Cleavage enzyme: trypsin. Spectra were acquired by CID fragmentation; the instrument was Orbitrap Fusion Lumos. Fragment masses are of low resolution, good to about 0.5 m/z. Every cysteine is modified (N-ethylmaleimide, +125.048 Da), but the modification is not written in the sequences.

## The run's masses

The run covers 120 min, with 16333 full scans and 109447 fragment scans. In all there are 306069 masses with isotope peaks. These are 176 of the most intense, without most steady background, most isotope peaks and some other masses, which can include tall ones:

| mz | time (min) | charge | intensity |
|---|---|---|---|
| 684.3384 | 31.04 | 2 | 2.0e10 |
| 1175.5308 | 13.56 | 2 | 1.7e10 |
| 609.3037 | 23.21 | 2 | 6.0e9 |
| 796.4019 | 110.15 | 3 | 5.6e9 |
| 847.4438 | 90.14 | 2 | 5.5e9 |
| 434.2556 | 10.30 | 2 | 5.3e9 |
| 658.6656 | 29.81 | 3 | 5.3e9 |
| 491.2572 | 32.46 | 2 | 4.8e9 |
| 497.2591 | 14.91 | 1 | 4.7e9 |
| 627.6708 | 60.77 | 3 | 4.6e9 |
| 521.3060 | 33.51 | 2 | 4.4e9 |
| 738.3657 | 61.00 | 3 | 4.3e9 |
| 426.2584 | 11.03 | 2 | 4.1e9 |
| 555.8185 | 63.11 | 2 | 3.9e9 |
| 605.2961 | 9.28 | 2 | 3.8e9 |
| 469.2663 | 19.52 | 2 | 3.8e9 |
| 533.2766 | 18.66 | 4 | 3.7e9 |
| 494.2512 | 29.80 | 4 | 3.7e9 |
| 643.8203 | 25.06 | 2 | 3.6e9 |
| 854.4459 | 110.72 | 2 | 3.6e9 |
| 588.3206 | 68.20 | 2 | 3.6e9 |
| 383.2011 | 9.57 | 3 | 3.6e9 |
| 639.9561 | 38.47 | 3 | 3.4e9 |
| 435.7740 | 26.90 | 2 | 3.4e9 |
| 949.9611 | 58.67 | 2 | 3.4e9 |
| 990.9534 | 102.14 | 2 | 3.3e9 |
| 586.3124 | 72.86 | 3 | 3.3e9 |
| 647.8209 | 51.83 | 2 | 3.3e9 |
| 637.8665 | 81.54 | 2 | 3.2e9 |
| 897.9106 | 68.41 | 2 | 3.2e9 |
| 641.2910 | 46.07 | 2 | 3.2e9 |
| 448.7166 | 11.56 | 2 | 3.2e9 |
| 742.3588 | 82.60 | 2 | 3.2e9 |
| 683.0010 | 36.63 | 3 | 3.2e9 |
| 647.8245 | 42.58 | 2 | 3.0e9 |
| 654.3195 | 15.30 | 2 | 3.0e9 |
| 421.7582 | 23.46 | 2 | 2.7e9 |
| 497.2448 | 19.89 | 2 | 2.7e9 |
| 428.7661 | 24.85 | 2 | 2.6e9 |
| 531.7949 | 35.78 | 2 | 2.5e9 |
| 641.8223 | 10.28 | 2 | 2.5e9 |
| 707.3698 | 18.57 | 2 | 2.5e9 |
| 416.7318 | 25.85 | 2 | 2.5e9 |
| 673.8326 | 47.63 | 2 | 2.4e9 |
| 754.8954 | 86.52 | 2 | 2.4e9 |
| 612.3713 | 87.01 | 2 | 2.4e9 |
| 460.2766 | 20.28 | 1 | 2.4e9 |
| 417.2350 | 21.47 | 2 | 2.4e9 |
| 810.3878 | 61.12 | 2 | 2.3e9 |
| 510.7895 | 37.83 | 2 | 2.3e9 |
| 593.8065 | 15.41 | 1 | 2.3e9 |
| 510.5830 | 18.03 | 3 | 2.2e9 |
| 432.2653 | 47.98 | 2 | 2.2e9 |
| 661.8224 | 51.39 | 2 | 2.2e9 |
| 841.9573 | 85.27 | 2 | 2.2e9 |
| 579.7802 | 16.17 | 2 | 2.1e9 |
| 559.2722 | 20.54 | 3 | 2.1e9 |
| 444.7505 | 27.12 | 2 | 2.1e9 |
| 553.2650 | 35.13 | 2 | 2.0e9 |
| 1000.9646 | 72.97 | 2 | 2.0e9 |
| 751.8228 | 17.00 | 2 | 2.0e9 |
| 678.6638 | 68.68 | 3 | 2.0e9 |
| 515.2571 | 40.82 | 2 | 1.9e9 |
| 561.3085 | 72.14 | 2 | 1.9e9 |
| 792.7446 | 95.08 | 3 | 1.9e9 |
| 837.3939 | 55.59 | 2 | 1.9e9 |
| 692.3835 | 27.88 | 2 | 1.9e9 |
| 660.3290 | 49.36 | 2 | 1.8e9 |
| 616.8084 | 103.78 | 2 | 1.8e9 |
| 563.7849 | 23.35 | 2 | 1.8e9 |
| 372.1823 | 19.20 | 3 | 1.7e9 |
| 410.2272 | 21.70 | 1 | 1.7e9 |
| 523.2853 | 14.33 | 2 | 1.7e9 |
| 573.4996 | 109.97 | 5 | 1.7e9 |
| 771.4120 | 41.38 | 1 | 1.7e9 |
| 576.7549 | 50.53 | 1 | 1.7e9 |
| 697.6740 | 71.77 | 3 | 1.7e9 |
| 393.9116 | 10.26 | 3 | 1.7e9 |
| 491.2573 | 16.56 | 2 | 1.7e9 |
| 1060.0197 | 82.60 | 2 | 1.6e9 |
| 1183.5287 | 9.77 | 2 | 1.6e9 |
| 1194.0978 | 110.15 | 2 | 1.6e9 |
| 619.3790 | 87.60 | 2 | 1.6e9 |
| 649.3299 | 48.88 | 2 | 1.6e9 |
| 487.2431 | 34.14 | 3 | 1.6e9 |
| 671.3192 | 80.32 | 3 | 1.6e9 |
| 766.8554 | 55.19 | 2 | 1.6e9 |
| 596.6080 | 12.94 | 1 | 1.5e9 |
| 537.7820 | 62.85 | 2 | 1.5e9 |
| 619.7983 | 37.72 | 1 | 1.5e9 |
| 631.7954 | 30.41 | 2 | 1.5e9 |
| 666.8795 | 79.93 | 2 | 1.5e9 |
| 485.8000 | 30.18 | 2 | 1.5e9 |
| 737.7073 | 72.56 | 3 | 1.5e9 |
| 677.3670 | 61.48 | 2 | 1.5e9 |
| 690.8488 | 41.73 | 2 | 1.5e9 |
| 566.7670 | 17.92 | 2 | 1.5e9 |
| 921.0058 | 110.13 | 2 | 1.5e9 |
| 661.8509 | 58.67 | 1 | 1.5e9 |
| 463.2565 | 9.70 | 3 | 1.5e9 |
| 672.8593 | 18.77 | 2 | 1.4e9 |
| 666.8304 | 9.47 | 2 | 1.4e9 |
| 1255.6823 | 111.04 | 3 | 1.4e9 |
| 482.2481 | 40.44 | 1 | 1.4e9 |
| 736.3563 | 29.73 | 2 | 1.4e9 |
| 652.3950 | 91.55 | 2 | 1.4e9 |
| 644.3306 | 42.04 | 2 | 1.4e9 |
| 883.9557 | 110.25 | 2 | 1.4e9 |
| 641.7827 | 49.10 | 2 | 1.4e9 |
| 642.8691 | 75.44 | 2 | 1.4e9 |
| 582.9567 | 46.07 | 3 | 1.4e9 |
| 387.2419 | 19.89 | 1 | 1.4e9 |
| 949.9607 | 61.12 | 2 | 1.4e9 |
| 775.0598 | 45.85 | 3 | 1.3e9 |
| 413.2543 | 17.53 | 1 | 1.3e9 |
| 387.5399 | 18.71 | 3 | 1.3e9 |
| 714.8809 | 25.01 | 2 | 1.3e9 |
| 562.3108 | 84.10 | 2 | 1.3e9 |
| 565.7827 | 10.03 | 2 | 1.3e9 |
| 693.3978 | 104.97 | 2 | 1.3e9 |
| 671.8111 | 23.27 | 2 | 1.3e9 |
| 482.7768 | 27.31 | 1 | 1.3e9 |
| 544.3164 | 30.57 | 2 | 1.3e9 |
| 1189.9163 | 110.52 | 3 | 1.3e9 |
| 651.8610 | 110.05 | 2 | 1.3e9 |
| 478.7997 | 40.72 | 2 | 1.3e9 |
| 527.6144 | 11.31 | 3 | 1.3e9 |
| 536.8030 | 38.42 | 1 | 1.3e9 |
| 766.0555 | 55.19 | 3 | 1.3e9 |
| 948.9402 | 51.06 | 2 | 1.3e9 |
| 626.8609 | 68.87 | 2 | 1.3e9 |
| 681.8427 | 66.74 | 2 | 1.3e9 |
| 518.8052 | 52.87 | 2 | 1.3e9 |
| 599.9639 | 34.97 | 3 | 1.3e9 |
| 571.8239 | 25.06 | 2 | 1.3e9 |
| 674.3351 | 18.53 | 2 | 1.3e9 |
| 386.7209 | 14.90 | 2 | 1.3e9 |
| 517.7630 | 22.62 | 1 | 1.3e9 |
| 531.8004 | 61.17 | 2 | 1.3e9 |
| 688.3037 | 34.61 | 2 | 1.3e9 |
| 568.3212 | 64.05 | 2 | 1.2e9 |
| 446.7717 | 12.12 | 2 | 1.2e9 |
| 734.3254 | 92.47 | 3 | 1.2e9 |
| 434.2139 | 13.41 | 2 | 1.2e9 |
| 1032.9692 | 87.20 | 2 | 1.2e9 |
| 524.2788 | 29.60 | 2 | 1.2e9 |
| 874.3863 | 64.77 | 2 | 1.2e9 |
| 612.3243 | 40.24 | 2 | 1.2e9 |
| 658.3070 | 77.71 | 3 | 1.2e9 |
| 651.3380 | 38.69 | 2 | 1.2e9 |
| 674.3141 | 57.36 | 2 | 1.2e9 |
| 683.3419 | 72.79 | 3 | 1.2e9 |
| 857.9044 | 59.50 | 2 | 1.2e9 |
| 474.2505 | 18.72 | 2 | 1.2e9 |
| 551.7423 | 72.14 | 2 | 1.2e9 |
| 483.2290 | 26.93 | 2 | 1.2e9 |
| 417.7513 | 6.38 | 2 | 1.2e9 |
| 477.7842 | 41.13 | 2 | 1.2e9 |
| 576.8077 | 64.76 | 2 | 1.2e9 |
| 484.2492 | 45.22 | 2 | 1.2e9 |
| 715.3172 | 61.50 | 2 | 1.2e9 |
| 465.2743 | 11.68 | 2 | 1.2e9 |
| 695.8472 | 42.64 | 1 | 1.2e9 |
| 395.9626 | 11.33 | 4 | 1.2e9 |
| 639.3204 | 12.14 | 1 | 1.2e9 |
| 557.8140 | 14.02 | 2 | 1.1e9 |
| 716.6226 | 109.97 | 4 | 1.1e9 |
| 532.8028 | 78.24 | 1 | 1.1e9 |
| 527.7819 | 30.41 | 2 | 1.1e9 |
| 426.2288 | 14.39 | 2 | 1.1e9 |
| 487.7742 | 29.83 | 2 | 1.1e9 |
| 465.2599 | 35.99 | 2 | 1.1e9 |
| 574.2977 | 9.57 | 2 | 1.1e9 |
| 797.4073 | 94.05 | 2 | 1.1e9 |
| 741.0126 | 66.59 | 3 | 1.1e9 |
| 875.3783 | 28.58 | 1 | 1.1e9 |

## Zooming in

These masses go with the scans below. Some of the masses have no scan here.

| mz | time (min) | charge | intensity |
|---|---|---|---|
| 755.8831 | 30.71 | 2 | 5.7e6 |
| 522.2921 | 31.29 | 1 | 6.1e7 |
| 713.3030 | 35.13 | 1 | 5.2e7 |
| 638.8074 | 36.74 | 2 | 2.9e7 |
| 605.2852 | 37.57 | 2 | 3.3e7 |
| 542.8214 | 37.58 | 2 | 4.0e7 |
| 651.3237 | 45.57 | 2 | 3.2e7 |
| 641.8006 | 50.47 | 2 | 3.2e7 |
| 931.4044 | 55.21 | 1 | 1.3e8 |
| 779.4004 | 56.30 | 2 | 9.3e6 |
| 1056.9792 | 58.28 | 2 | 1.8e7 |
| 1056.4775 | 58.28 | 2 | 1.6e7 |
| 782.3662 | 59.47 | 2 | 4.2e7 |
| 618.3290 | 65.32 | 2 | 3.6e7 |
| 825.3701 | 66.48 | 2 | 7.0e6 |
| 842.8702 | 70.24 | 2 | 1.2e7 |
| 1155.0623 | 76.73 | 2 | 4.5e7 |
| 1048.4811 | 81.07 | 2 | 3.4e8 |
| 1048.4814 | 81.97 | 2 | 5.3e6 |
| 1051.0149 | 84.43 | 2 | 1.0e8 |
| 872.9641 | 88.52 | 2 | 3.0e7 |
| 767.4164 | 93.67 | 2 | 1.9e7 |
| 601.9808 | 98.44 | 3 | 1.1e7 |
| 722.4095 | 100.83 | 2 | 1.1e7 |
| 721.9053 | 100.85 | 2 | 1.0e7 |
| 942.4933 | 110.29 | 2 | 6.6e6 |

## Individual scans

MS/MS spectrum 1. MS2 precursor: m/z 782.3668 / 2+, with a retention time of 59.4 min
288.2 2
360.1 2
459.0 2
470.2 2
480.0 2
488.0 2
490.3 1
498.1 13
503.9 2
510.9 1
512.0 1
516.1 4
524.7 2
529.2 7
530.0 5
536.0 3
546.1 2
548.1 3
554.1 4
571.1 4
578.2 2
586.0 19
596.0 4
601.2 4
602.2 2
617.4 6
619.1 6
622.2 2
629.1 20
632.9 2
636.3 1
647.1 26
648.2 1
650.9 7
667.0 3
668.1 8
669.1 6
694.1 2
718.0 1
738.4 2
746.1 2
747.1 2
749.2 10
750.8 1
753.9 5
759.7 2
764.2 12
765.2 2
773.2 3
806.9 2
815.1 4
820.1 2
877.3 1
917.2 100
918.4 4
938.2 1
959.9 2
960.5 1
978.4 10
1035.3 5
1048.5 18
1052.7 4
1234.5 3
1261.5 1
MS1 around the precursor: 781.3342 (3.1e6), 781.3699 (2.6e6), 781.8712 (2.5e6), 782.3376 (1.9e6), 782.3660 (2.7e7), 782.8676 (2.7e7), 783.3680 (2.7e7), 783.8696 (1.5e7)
Best match: EVTWMPAYGPEQR (confident)
Peak assignments:
| m/z | ion |
|---|---|
| 529.2 | y4 |
| 586.0 | y5 |
| 749.2 | y6 |
| 917.2 | y8 |
| 1048.5 | y9 |
| 524.7 | y9^2 |
| 1234.5 | y10 |
| 668.1 | y11^2 |
| 516.1 | b4 |
| 647.1 | b5 |
| 815.1 | b7 |
| 978.4 | b8 |
| 1035.3 | b9 |
| 498.1 | b4-H2O |
| 629.1 | b5-H2O |
| 488.0 | a4 |
| 619.1 | a5 |
| 773.2 | prec-H2O^2 |
| 648.2 | b5 M+1 |

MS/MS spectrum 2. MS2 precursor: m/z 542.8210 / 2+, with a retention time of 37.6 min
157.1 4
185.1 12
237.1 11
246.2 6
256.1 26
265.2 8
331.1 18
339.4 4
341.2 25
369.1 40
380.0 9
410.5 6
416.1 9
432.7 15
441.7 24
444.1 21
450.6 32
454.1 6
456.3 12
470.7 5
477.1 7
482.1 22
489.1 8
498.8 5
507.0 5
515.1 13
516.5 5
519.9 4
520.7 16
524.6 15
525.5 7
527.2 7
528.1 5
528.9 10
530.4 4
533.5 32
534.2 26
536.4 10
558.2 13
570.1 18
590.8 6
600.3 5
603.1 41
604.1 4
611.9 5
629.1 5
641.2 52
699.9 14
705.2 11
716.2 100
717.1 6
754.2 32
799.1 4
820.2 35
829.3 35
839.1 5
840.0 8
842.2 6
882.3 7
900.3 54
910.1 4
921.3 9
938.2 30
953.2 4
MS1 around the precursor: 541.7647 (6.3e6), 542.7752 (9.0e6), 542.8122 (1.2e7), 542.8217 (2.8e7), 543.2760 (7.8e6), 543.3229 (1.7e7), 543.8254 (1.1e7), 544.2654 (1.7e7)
Best match: ALAIINNEVK (confident)
Peak assignments:
| m/z | ion |
|---|---|
| 246.2 | y2 |
| 489.1 | y4 |
| 603.1 | y5 |
| 716.2 | y6 |
| 829.3 | y7 |
| 900.3 | y8 |
| 450.6 | y8^2 |
| 185.1 | b2 |
| 256.1 | b3 |
| 369.1 | b4 |
| 482.1 | b5 |
| 938.2 | b9 |
| 882.3 | y8-H2O |
| 921.3 | b9-NH3 |
| 157.1 | a2 |
| 341.2 | a4 |
| 454.1 | a5 |
| 533.5 | prec-H2O^2 |
| 604.1 | y5 M+1 |
| 717.1 | y6 M+1 |

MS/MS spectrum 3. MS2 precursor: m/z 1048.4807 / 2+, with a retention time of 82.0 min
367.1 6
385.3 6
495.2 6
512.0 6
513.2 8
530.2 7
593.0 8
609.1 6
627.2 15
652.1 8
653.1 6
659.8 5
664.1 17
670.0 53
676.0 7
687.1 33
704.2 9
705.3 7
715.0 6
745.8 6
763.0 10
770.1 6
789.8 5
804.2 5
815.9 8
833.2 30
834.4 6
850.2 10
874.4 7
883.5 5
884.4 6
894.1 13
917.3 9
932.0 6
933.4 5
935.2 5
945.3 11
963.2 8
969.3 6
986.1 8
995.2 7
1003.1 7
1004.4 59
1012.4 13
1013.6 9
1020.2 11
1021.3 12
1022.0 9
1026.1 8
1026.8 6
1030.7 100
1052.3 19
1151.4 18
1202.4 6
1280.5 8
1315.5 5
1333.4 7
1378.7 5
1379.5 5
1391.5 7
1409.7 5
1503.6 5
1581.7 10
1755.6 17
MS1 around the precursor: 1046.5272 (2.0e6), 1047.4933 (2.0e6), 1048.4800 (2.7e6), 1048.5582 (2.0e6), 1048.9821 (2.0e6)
Best match: VAAVSSGDEEVGTMVADAMEK (confident)
Peak assignments:
| m/z | ion |
|---|---|
| 593.0 | y5 |
| 664.1 | y6 |
| 894.1 | y8 |
| 995.2 | y9 |
| 1052.3 | y10 |
| 1151.4 | y11 |
| 1280.5 | y12 |
| 1581.7 | y15 |
| 1755.6 | y17 |
| 963.2 | y19^2 |
| 687.1 | b8 |
| 945.3 | b10 |
| 1202.4 | b13 |
| 1333.4 | b14 |
| 1503.6 | b16 |
| 1391.5 | y13-H2O |
| 1315.5 | b14-H2O |
| 917.3 | a10 |
| 763.0 | y7 or y14^2 |

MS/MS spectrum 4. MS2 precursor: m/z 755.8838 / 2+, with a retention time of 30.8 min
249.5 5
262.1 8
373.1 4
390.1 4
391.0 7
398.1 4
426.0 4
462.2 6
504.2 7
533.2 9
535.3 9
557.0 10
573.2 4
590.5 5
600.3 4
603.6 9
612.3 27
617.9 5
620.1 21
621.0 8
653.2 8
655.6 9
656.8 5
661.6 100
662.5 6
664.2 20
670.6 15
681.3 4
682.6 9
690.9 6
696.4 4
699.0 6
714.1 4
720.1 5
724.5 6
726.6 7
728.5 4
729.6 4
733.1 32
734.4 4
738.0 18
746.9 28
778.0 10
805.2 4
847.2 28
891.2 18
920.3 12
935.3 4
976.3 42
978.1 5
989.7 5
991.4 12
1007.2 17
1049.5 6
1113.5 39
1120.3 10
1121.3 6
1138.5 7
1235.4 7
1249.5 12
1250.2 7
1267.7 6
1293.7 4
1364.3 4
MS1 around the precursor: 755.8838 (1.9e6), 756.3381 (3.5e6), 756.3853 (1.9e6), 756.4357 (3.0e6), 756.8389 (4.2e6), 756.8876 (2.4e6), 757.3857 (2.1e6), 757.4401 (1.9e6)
Best match: LGVQHENLSAAESR (confident)
Peak assignments:
| m/z | ion |
|---|---|
| 262.1 | y2 |
| 391.0 | y3 |
| 462.2 | y4 |
| 533.2 | y5 |
| 620.1 | y6 |
| 733.1 | y7 |
| 847.2 | y8 |
| 976.3 | y9 |
| 1113.5 | y10 |
| 557.0 | y10^2 |
| 670.6 | y12^2 |
| 398.1 | b4 |
| 535.3 | b5 |
| 664.2 | b6 |
| 778.0 | b7 |
| 891.2 | b8 |
| 978.1 | b9 |
| 1049.5 | b10 |
| 1120.3 | b11 |
| 1249.5 | b12 |
| 373.1 | y3-H2O |
| 612.3 | y11-H2O^2 |
| 661.6 | y12-H2O^2 |
| 746.9 | prec-H2O^2 |
| 621.0 | y6 M+1 |
| 1121.3 | b11 M+1 |

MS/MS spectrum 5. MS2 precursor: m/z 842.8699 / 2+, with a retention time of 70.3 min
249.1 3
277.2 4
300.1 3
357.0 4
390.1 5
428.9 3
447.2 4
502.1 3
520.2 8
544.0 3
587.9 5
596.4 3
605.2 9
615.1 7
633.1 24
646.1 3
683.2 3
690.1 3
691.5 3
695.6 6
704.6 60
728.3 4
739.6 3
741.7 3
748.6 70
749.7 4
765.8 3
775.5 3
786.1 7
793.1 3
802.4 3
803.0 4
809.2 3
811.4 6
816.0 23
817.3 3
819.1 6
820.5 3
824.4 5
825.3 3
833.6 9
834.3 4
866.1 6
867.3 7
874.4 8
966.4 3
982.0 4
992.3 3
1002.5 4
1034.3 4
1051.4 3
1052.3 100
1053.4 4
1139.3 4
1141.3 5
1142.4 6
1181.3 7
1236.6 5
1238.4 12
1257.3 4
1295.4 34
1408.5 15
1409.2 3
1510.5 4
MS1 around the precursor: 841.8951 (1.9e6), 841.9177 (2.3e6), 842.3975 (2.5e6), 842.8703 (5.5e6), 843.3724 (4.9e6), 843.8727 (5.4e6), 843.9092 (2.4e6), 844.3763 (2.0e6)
Best match: IYLGGEPCMEYER (confident)
Peak assignments:
| m/z | ion |
|---|---|
| 1052.3 | y7 |
| 1181.3 | y8 |
| 1238.4 | y9 |
| 1295.4 | y10 |
| 1408.5 | y11 |
| 704.6 | y11^2 |
| 390.1 | b3 |
| 447.2 | b4 |
| 633.1 | b6 |
| 1510.5 | b12 |
| 1034.3 | y7-H2O |
| 249.1 | a2 |
| 605.2 | a6 |
| 833.6 | prec-H2O^2 |
| 1053.4 | y7 M+1 |

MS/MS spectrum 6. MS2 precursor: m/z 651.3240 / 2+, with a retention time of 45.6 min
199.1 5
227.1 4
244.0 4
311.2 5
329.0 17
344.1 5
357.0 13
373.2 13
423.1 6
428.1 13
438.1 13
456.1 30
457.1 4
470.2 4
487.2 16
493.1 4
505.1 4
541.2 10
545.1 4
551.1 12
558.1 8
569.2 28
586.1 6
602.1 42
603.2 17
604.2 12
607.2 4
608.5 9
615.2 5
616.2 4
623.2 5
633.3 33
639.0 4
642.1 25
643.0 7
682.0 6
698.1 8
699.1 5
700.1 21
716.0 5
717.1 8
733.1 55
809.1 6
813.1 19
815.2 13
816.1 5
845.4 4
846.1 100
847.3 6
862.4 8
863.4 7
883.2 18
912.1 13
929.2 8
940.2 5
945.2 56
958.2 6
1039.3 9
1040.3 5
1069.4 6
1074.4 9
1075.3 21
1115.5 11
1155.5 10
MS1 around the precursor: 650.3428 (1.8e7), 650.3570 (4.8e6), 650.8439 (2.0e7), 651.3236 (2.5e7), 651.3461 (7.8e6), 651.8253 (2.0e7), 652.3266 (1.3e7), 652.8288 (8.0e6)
Best match: GEGLVLMDNPEK (confident)
Peak assignments:
| m/z | ion |
|---|---|
| 373.2 | y3 |
| 487.2 | y4 |
| 602.1 | y5 |
| 733.1 | y6 |
| 846.1 | y7 |
| 945.2 | y8 |
| 1115.5 | y10 |
| 558.1 | y10^2 |
| 244.0 | b3 |
| 357.0 | b4 |
| 456.1 | b5 |
| 569.2 | b6 |
| 700.1 | b7 |
| 815.2 | b8 |
| 929.2 | b9 |
| 1155.5 | b11 |
| 470.2 | y4-NH3 |
| 438.1 | b5-H2O |
| 551.1 | b6-H2O |
| 912.1 | b9-NH3 |
| 329.0 | a4 |
| 428.1 | a5 |
| 541.2 | a6 |
| 642.1 | prec-H2O^2 |
| 457.1 | b5 M+1 |
| 603.2 | y5 M+1 |
| 816.1 | b8 M+1 |

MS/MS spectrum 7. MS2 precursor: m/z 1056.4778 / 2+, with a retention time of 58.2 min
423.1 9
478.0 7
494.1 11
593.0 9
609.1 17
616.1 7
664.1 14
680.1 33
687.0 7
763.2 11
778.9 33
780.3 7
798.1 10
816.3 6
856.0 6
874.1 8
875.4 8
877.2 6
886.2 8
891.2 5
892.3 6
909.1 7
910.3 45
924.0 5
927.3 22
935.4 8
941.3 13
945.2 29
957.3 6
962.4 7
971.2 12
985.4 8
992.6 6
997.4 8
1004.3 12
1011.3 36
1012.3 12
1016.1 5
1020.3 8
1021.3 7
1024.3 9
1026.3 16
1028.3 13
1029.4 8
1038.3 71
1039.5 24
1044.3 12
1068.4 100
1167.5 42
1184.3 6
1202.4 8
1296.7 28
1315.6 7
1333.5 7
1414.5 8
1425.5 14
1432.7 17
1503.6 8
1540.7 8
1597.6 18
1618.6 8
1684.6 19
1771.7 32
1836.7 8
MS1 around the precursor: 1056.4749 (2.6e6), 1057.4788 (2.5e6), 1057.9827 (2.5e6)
Compared with scan 3, this peptide measures about 15.99 Da heavier. Recurring here: that scan's b10, b13, b14 and b16. Shifted by that mass: that scan's y5 to 609.1, y6 to 680.1, y8 to 910.3, y9 to 1011.3, y10 to 1068.4.
Best match: VAAVSSGDEEVGTMVADAM(+15.99)EK (confident)
Peak assignments:
| m/z | ion |
|---|---|
| 423.1 | y3 |
| 494.1 | y4 |
| 609.1 | y5 |
| 680.1 | y6 |
| 778.9 | y7 |
| 910.3 | y8 |
| 1011.3 | y9 |
| 1068.4 | y10 |
| 1167.5 | y11 |
| 1296.7 | y12 |
| 1425.5 | y13 |
| 1540.7 | y14 |
| 1597.6 | y15 |
| 1684.6 | y16 |
| 1771.7 | y17 |
| 886.2 | y17^2 |
| 971.2 | y19^2 |
| 816.3 | b9 |
| 945.2 | b10 |
| 1044.3 | b11 |
| 1202.4 | b13 |
| 1333.5 | b14 |
| 1432.7 | b15 |
| 1503.6 | b16 |
| 1618.6 | b17 |
| 1836.7 | b19 |
| 892.3 | y8-H2O |
| 962.4 | y19-H2O^2 |
| 798.1 | b9-H2O |
| 927.3 | b10-H2O |
| 1026.3 | b11-H2O |
| 1184.3 | b13-H2O |
| 1315.6 | b14-H2O |
| 1414.5 | b15-H2O |
| 1012.3 | y9 M+1 |

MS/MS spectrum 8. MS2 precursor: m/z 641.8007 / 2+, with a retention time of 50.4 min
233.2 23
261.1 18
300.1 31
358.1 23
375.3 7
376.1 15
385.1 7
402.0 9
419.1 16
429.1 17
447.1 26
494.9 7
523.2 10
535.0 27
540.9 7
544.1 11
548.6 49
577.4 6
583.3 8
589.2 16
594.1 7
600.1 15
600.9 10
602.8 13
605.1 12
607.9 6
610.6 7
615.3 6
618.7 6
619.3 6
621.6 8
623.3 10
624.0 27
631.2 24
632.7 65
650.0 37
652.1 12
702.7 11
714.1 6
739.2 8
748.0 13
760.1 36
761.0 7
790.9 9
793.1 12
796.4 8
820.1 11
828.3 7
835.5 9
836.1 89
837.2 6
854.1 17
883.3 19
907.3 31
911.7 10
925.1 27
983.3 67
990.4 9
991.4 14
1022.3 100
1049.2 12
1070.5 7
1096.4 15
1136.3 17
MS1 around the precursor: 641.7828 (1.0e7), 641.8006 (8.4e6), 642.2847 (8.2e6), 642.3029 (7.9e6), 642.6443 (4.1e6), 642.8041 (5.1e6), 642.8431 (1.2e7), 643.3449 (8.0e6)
Best match: FLDFESDAPNK (confident)
Peak assignments:
| m/z | ion |
|---|---|
| 358.1 | y3 |
| 429.1 | y4 |
| 544.1 | y5 |
| 631.2 | y6 |
| 760.1 | y7 |
| 907.3 | y8 |
| 1022.3 | y9 |
| 376.1 | b3 |
| 523.2 | b4 |
| 652.1 | b5 |
| 739.2 | b6 |
| 854.1 | b7 |
| 925.1 | b8 |
| 1136.3 | b10 |
| 836.1 | b7-H2O |
| 233.2 | a2 |
| 261.1 | y2 or b2 |
| 632.7 | prec-H2O^2 |
| 761.0 | y7 M+1 |
| 837.2 | b7-H2O M+1 |

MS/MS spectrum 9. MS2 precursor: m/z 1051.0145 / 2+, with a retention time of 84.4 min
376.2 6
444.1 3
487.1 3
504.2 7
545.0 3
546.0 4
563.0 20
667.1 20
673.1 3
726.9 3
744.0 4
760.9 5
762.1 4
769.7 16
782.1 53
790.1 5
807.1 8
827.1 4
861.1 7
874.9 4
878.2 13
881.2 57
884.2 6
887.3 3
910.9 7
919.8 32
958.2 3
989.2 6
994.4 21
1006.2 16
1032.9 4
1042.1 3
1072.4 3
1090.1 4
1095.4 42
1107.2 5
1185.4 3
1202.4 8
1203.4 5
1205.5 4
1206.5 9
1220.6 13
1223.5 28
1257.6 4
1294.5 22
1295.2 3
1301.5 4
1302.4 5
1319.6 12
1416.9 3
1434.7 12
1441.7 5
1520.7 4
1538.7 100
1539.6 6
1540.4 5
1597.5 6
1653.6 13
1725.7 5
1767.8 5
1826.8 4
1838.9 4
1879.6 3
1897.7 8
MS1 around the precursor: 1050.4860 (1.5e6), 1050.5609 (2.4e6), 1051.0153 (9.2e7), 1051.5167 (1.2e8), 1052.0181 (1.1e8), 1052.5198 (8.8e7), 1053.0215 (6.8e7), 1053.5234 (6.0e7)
Best match: YVANDPFAQTIVDYQTAGK (confident)
Peak assignments:
| m/z | ion |
|---|---|
| 376.2 | y4 |
| 504.2 | y5 |
| 667.1 | y6 |
| 782.1 | y7 |
| 881.2 | y8 |
| 994.4 | y9 |
| 1095.4 | y10 |
| 1223.5 | y11 |
| 1294.5 | y12 |
| 1441.7 | y13 |
| 1538.7 | y14 |
| 769.7 | y14^2 |
| 1653.6 | y15 |
| 1767.8 | y16 |
| 1838.9 | y17 |
| 919.8 | y17^2 |
| 563.0 | b5 |
| 807.1 | b7 |
| 878.2 | b8 |
| 1006.2 | b9 |
| 1107.2 | b10 |
| 1220.6 | b11 |
| 1319.6 | b12 |
| 1434.7 | b13 |
| 1597.5 | b14 |
| 1725.7 | b15 |
| 1826.8 | b16 |
| 1897.7 | b17 |
| 487.1 | y5-NH3 |
| 1205.5 | y11-H2O |
| 1206.5 | y11-NH3 |
| 1520.7 | y14-H2O |
| 545.0 | b5-H2O |
| 546.0 | b5-NH3 |
| 790.1 | b7-NH3 |
| 861.1 | b8-NH3 |
| 989.2 | b9-NH3 |
| 1202.4 | b11-H2O |
| 1301.5 | b12-H2O |
| 1302.4 | b12-NH3 |
| 1879.6 | b17-H2O |
| 1539.6 | y14 M+1 |

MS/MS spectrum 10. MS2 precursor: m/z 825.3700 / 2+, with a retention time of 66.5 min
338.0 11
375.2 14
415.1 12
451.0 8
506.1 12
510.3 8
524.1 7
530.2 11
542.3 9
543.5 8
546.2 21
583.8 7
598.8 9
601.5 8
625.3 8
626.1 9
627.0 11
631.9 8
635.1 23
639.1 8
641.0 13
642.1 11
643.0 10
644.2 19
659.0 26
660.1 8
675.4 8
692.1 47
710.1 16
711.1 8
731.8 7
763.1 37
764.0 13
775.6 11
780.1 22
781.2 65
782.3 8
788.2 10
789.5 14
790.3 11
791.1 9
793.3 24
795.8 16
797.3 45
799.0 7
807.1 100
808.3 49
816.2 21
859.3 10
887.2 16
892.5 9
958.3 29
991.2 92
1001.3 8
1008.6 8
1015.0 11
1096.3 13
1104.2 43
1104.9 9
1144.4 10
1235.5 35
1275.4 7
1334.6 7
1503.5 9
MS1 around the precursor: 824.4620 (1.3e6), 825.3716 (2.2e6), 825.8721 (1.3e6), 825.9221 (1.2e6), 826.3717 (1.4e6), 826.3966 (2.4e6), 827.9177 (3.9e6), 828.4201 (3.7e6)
Best match: VTDVMLCAGEMNGGK (confident)
Peak assignments:
| m/z | ion |
|---|---|
| 375.2 | y4 |
| 506.1 | y5 |
| 635.1 | y6 |
| 692.1 | y7 |
| 763.1 | y8 |
| 991.2 | y9 |
| 1104.2 | y10 |
| 1235.5 | y11 |
| 1334.6 | y12 |
| 775.6 | y14^2 |
| 415.1 | b4 |
| 546.2 | b5 |
| 659.0 | b6 |
| 887.2 | b7 |
| 958.3 | b8 |
| 1144.4 | b10 |
| 1275.4 | b11 |
| 1503.5 | b14 |
| 641.0 | b6-H2O |
| 859.3 | a7 |
| 816.2 | prec-H2O^2 |
| 660.1 | b6 M+1 |
| 764.0 | y8 M+1 |

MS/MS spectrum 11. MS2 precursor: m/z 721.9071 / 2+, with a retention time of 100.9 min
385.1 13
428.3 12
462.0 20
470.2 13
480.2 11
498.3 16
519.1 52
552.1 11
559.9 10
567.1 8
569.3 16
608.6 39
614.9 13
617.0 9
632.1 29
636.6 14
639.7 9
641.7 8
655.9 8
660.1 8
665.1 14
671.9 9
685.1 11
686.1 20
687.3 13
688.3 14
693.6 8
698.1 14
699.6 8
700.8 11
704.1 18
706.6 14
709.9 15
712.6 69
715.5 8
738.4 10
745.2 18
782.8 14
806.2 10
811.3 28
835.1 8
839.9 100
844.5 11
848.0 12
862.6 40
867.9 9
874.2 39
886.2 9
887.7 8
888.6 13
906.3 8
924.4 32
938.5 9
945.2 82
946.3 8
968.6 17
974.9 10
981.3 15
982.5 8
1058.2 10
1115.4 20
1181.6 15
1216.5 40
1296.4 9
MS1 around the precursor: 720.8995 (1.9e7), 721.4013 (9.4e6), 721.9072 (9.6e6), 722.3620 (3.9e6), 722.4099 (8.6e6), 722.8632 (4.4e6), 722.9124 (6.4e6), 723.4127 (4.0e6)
Best match: ILTGIAEIIGEADK (confident)
Peak assignments:
| m/z | ion |
|---|---|
| 462.0 | y4 |
| 519.1 | y5 |
| 632.1 | y6 |
| 745.2 | y7 |
| 874.2 | y8 |
| 945.2 | y9 |
| 1115.4 | y11 |
| 1216.5 | y12 |
| 608.6 | y12^2 |
| 665.1 | y13^2 |
| 385.1 | b4 |
| 498.3 | b5 |
| 569.3 | b6 |
| 698.1 | b7 |
| 811.3 | b8 |
| 924.4 | b9 |
| 981.3 | b10 |
| 1181.6 | b12 |
| 1296.4 | b13 |
| 480.2 | b5-H2O |
| 906.3 | b9-H2O |
| 470.2 | a5 |
| 712.6 | prec-H2O^2 |
| 946.3 | y9 M+1 |
| 982.5 | b10 M+1 |

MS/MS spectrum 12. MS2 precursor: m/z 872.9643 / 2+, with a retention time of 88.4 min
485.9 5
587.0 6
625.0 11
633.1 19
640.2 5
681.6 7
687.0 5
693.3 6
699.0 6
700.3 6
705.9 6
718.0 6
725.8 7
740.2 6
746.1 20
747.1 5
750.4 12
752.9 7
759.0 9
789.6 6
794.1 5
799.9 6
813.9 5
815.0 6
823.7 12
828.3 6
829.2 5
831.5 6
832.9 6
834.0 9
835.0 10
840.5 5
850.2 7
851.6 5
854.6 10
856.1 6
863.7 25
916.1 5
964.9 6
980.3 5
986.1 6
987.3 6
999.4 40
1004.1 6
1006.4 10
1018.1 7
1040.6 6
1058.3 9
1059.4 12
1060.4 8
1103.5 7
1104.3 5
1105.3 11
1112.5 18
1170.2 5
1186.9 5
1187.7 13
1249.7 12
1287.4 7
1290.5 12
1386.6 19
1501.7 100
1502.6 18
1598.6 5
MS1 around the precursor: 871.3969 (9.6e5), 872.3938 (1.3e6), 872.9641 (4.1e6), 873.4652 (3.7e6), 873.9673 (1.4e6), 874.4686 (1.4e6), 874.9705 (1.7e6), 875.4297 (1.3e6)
Best match: (-17.03)-QEAAIHISNLNLVDPK (confident)
Peak assignments:
| m/z | ion |
|---|---|
| 999.4 | y9 |
| 1112.5 | y10 |
| 1249.7 | y11 |
| 752.9 | y14^2 |
| 633.1 | b6 |
| 746.1 | b7 |
| 1386.6 | b13 |
| 1501.7 | b14 |
| 1598.6 | b15 |
| 863.7 | prec-H2O^2 |
| 747.1 | b7 M+1 |
| 1502.6 | b14 M+1 |

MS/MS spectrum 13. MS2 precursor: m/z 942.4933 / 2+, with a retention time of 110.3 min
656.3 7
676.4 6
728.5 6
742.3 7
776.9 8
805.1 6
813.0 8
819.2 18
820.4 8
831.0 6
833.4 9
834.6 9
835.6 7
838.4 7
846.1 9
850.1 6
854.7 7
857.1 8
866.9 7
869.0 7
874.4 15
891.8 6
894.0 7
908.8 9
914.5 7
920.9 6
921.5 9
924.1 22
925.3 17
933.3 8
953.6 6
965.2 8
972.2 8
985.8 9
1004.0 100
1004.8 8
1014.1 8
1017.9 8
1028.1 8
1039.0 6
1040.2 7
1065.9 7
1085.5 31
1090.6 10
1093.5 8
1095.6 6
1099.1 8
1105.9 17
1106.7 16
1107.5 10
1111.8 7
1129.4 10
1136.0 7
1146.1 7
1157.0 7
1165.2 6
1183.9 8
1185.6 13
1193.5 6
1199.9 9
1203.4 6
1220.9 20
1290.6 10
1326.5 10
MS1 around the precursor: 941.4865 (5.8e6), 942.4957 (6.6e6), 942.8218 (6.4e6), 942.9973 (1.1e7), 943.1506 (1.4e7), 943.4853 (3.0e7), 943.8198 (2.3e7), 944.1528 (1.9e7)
Best match: unknown

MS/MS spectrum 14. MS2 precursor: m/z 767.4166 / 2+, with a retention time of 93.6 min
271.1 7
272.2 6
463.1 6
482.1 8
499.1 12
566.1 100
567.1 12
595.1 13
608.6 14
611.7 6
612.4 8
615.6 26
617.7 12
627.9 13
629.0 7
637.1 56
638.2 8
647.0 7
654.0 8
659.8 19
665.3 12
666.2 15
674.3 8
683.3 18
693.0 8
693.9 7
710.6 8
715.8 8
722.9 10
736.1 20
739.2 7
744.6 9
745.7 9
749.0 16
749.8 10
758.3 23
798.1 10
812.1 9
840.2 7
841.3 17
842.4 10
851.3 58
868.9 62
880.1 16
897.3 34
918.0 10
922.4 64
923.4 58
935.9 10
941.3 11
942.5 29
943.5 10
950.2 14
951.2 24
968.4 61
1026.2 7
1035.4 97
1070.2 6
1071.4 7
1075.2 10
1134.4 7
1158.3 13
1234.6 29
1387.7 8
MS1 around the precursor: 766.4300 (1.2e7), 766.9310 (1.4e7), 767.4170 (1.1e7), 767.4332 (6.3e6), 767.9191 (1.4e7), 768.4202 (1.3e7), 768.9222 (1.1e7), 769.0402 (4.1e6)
Best match: VENGVLADVAPSILH (confident)
Peak assignments:
| m/z | ion |
|---|---|
| 566.1 | y5 |
| 637.1 | y6 |
| 736.1 | y7 |
| 851.3 | y8 |
| 922.4 | y9 |
| 1035.4 | y10 |
| 499.1 | b5 |
| 683.3 | b7 |
| 897.3 | b9 |
| 968.4 | b10 |
| 482.1 | b5-NH3 |
| 595.1 | b6-NH3 |
| 665.3 | b7-H2O |
| 666.2 | b7-NH3 |
| 758.3 | prec-H2O^2 |
| 567.1 | y5 M+1 |
| 638.2 | y6 M+1 |

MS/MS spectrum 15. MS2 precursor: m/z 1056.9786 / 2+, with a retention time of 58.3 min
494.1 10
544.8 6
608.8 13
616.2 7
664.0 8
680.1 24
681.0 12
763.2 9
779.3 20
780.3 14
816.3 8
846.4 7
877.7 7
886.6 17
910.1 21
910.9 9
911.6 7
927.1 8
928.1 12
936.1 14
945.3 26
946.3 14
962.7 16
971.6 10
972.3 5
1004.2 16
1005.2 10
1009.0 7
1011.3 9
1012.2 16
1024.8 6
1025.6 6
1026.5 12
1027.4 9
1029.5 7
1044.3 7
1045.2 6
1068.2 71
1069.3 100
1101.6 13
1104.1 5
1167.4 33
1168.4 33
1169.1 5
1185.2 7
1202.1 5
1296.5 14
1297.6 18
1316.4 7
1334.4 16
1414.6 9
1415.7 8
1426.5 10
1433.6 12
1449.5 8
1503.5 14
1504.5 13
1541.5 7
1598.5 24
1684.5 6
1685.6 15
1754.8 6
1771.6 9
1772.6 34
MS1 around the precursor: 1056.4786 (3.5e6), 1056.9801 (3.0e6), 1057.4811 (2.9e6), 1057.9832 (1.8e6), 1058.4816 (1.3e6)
Best match: VAAVSSGDEEVGTMVADAM(+15.99)EK isolated at M+1 (confident)
Peak assignments:
| m/z | ion |
|---|---|
| 494.1 | y4 |
| 680.1 | y6 |
| 779.3 | y7 |
| 910.1 | y8 |
| 1011.3 | y9 |
| 1068.2 | y10 |
| 1167.4 | y11 |
| 1296.5 | y12 |
| 1684.5 | y16 |
| 1771.6 | y17 |
| 886.6 | y17^2 |
| 936.1 | y18^2 |
| 971.6 | y19^2 |
| 816.3 | b9 |
| 945.3 | b10 |
| 1044.3 | b11 |
| 1101.6 | b12 |
| 1503.5 | b16 |
| 1316.4 | b14-NH3 |
| 1414.6 | b15-H2O |
| 681.0 | y6 M+1 |
| 910.9 | y8 M+1 |
| 946.3 | b10 M+1 |
| 1415.7 | b15-H2O M+1 |
| 1504.5 | b16 M+1 |

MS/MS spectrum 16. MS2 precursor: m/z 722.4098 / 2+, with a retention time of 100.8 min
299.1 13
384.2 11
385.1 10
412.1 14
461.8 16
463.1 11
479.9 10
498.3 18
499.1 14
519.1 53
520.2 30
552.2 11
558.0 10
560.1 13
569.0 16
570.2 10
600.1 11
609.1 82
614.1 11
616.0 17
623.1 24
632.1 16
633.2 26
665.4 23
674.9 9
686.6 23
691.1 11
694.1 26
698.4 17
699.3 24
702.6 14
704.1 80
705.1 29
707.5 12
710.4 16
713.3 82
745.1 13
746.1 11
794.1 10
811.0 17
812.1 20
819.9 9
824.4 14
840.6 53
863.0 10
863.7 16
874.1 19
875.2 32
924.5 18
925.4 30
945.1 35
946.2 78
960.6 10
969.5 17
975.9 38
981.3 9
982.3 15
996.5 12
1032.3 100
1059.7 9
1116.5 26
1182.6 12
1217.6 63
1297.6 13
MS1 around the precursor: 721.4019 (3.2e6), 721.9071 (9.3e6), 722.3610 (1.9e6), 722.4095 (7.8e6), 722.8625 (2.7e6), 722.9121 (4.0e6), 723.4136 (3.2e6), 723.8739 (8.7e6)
Best match: ILTGIAEIIGEADK isolated at M+1 (confident)
Peak assignments:
| m/z | ion |
|---|---|
| 519.1 | y5 |
| 609.1 | y12^2 |
| 665.4 | y13^2 |
| 385.1 | b4 |
| 498.3 | b5 |
| 698.4 | b7 |
| 924.5 | b9 |
| 713.3 | prec-H2O^2 |

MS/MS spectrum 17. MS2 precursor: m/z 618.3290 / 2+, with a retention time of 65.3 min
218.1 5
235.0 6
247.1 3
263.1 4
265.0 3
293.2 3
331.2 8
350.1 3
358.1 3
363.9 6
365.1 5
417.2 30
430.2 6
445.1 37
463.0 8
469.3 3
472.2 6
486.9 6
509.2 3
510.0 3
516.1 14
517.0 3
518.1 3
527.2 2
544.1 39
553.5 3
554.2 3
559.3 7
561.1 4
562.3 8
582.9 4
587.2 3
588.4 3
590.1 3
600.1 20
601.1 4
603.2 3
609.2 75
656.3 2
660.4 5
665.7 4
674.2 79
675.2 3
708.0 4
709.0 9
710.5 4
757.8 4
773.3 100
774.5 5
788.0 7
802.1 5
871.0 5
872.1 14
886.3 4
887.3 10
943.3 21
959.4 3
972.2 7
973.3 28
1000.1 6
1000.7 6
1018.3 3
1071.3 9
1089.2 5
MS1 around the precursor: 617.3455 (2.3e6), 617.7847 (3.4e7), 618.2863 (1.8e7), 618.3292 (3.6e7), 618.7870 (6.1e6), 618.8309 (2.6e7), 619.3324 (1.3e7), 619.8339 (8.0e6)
Best match: EYGLVDEVIAK (confident)
Peak assignments:
| m/z | ion |
|---|---|
| 218.1 | y2 |
| 331.2 | y3 |
| 430.2 | y4 |
| 559.3 | y5 |
| 674.2 | y6 |
| 773.3 | y7 |
| 886.3 | y8 |
| 943.3 | y9 |
| 350.1 | b3 |
| 463.0 | b4 |
| 562.3 | b5 |
| 1018.3 | b9 |
| 656.3 | y6-H2O |
| 445.1 | b4-H2O |
| 544.1 | b5-H2O |
| 887.3 | b8-H2O |
| 1071.3 | b10-H2O |
| 265.0 | a2 |
| 609.2 | prec-H2O^2 |
| 675.2 | y6 M+1 |

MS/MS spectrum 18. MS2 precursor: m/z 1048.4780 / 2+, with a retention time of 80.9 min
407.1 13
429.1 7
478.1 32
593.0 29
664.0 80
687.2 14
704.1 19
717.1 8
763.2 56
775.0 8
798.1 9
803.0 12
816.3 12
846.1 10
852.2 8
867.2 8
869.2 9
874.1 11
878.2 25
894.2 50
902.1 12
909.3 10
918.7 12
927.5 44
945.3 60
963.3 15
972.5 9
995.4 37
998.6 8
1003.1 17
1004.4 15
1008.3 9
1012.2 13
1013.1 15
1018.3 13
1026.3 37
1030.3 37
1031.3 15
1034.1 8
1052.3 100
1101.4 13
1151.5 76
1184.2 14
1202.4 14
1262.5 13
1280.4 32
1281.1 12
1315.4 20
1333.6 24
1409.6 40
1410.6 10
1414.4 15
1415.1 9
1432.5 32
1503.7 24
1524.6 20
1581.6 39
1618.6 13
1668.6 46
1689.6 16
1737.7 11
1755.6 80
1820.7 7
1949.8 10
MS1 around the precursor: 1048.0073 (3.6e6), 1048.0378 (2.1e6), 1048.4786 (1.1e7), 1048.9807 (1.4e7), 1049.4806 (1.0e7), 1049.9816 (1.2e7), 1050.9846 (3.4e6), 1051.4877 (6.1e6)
Same precursor as scan 3. Recurring here: scan 3's y8, y9, y10, y11, y12, y15, y17 and y19^2.
Best match: VAAVSSGDEEVGTMVADAMEK (confident)
Peak assignments:
| m/z | ion |
|---|---|
| 407.1 | y3 |
| 478.1 | y4 |
| 593.0 | y5 |
| 664.0 | y6 |
| 763.2 | y7 |
| 894.2 | y8 |
| 995.4 | y9 |
| 1052.3 | y10 |
| 1151.5 | y11 |
| 1280.4 | y12 |
| 1409.6 | y13 |
| 1524.6 | y14 |
| 1581.6 | y15 |
| 1668.6 | y16 |
| 1755.6 | y17 |
| 878.2 | y17^2 |
| 963.3 | y19^2 |
| 687.2 | b8 |
| 816.3 | b9 |
| 945.3 | b10 |
| 1101.4 | b12 |
| 1202.4 | b13 |
| 1333.6 | b14 |
| 1432.5 | b15 |
| 1503.7 | b16 |
| 1618.6 | b17 |
| 1689.6 | b18 |
| 1820.7 | b19 |
| 1949.8 | b20 |
| 1262.5 | y12-H2O |
| 1737.7 | y17-H2O |
| 1026.3 | b11-H2O |
| 1315.4 | b14-H2O |
| 1414.4 | b15-H2O |
| 1410.6 | y13 M+1 |

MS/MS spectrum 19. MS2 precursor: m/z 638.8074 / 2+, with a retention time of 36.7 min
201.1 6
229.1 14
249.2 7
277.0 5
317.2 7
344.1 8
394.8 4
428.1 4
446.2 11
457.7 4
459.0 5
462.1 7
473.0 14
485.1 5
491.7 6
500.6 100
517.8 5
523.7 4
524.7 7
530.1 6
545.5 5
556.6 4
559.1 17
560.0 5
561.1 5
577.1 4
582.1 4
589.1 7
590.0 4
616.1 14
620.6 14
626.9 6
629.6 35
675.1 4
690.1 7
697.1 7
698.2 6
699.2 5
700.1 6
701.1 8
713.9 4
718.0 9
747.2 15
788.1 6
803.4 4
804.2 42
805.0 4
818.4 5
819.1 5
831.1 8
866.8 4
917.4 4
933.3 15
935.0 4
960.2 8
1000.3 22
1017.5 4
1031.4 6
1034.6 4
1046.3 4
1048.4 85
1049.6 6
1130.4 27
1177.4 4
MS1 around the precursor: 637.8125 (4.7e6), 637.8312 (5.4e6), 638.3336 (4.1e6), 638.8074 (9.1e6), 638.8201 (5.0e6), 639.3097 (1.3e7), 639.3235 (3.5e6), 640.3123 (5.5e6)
Best match: VEDEGGMLEAVK (confident)
Peak assignments:
| m/z | ion |
|---|---|
| 317.2 | y3 |
| 446.2 | y4 |
| 559.1 | y5 |
| 747.2 | y7 |
| 804.2 | y8 |
| 933.3 | y9 |
| 1048.4 | y10 |
| 1177.4 | y11 |
| 344.1 | b3 |
| 473.0 | b4 |
| 530.1 | b5 |
| 718.0 | b7 |
| 831.1 | b8 |
| 960.2 | b9 |
| 1130.4 | b11 |
| 428.1 | y4-H2O |
| 700.1 | b7-H2O |
| 201.1 | a2 |
| 229.1 | b2 or y2-NH3 |
| 629.6 | prec-H2O^2 |
| 560.0 | y5 M+1 |
| 1049.6 | y10 M+1 |

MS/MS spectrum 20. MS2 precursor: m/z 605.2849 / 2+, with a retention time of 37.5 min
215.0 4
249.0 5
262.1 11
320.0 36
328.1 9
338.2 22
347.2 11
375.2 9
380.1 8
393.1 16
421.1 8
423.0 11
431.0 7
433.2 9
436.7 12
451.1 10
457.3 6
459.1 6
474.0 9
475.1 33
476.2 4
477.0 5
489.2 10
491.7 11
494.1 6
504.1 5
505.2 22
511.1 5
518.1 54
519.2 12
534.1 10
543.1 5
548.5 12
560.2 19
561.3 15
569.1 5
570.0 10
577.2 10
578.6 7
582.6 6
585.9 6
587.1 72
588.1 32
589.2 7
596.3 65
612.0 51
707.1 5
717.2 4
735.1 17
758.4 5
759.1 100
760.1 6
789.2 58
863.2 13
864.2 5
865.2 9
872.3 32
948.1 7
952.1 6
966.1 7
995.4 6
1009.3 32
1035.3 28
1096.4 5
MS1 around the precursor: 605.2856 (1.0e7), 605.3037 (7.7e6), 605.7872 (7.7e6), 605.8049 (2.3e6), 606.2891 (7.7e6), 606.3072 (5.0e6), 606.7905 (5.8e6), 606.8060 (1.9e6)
Best match: SSYIFHQGDR (confident)
Peak assignments:
| m/z | ion |
|---|---|
| 347.2 | y3 |
| 475.1 | y4 |
| 612.0 | y5 |
| 759.1 | y6 |
| 380.1 | y6^2 |
| 872.3 | y7 |
| 436.7 | y7^2 |
| 338.2 | b3 |
| 451.1 | b4 |
| 735.1 | b6 |
| 863.2 | b7 |
| 320.0 | b3-H2O |
| 433.2 | b4-H2O |
| 717.2 | b6-H2O |
| 423.0 | a4 |
| 707.1 | a6 |
| 518.1 | y8^2 or b9^2 |
| 1035.3 | y8 or b9 |
| 596.3 | prec-H2O^2 |
| 476.2 | y4 M+1 |
| 760.1 | y6 M+1 |
| 864.2 | b7 M+1 |

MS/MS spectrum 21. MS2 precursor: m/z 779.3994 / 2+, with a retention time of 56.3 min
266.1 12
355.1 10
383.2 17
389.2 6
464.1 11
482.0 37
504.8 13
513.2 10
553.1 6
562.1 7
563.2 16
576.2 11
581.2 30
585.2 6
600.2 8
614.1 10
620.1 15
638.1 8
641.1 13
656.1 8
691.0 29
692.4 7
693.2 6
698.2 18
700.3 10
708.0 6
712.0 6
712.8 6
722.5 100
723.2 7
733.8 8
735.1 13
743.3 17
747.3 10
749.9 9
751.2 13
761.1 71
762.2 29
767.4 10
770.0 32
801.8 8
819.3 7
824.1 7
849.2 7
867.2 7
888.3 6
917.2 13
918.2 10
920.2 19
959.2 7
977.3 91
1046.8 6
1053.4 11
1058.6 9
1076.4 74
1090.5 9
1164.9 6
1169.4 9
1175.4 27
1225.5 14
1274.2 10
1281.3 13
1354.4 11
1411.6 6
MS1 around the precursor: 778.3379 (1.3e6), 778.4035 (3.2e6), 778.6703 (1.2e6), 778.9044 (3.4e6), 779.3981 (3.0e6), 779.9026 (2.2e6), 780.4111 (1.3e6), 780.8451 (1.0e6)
Best match: PSVVVVGTQWGDEGK (confident)
Peak assignments:
| m/z | ion |
|---|---|
| 691.0 | y6 |
| 819.3 | y7 |
| 920.2 | y8 |
| 977.3 | y9 |
| 1076.4 | y10 |
| 1175.4 | y11 |
| 383.2 | b4 |
| 482.0 | b5 |
| 581.2 | b6 |
| 638.1 | b7 |
| 867.2 | b9 |
| 1053.4 | b10 |
| 1225.5 | b12 |
| 1354.4 | b13 |
| 1411.6 | b14 |
| 959.2 | y9-H2O |
| 464.1 | b5-H2O |
| 563.2 | b6-H2O |
| 620.1 | b7-H2O |
| 849.2 | b9-H2O |
| 355.1 | a4 |
| 553.1 | a6 |
| 770.0 | prec-H2O^2 |

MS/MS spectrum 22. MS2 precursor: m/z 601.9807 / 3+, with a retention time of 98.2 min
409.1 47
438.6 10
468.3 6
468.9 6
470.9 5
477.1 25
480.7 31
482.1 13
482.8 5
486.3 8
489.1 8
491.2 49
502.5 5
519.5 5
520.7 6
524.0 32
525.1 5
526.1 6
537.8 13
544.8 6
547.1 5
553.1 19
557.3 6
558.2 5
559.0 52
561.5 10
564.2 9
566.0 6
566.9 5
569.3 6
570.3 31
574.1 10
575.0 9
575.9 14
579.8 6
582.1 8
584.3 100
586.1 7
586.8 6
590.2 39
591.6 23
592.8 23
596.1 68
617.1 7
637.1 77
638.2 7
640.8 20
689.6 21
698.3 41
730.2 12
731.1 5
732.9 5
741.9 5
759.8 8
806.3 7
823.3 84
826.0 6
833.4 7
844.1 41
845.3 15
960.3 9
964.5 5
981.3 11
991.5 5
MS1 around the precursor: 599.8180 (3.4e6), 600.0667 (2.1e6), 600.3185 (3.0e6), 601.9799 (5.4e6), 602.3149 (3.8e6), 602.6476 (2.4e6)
Best match: ERFALLNHWLDSFR (confident)
Peak assignments:
| m/z | ion |
|---|---|
| 409.1 | y3 |
| 524.0 | y4 |
| 637.1 | y5 |
| 823.3 | y6 |
| 960.3 | y7 |
| 480.7 | y7^2 |
| 537.8 | y8^2 |
| 759.8 | y12^2 |
| 559.0 | y13^3 |
| 617.1 | b5 |
| 730.2 | b6 |
| 981.3 | b8 |
| 491.2 | b8^2 |
| 584.3 | b9^2 |
| 640.8 | b10^2 |
| 698.3 | b11^2 |
| 482.1 | b8-H2O^2 |
| 596.1 | prec-H2O^3 |
| 525.1 | y4 M+1 |
| 638.2 | y5 M+1 |
| 731.1 | b6 M+1 |

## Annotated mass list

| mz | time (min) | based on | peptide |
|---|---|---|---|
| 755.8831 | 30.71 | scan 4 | LGVQHENLSAAESR |
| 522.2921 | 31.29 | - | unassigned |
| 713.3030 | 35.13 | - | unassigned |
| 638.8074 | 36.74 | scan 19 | VEDEGGMLEAVK |
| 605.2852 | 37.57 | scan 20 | SSYIFHQGDR |
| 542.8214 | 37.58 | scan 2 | ALAIINNEVK |
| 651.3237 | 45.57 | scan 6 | GEGLVLMDNPEK |
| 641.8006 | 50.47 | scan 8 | FLDFESDAPNK |
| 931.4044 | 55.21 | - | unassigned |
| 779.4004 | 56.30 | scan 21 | PSVVVVGTQWGDEGK |
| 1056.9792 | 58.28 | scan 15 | VAAVSSGDEEVGTMVADAM(+15.99)EK isolated at M+1 |
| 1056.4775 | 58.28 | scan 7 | VAAVSSGDEEVGTMVADAM(+15.99)EK |
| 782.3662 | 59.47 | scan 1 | EVTWMPAYGPEQR |
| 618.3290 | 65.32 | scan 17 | EYGLVDEVIAK |
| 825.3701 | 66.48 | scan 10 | VTDVMLCAGEMNGGK |
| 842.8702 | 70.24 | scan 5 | IYLGGEPCMEYER |
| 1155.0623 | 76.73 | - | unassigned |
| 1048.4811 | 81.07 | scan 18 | VAAVSSGDEEVGTMVADAMEK |
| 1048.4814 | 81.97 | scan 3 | VAAVSSGDEEVGTMVADAMEK |
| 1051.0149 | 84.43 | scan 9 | YVANDPFAQTIVDYQTAGK |
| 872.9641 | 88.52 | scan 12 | (-17.03)-QEAAIHISNLNLVDPK |
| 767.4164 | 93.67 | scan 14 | VENGVLADVAPSILH |
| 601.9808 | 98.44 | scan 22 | ERFALLNHWLDSFR |
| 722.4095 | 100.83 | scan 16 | ILTGIAEIIGEADK isolated at M+1 |
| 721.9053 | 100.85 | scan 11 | ILTGIAEIIGEADK |
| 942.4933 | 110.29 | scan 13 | unassigned |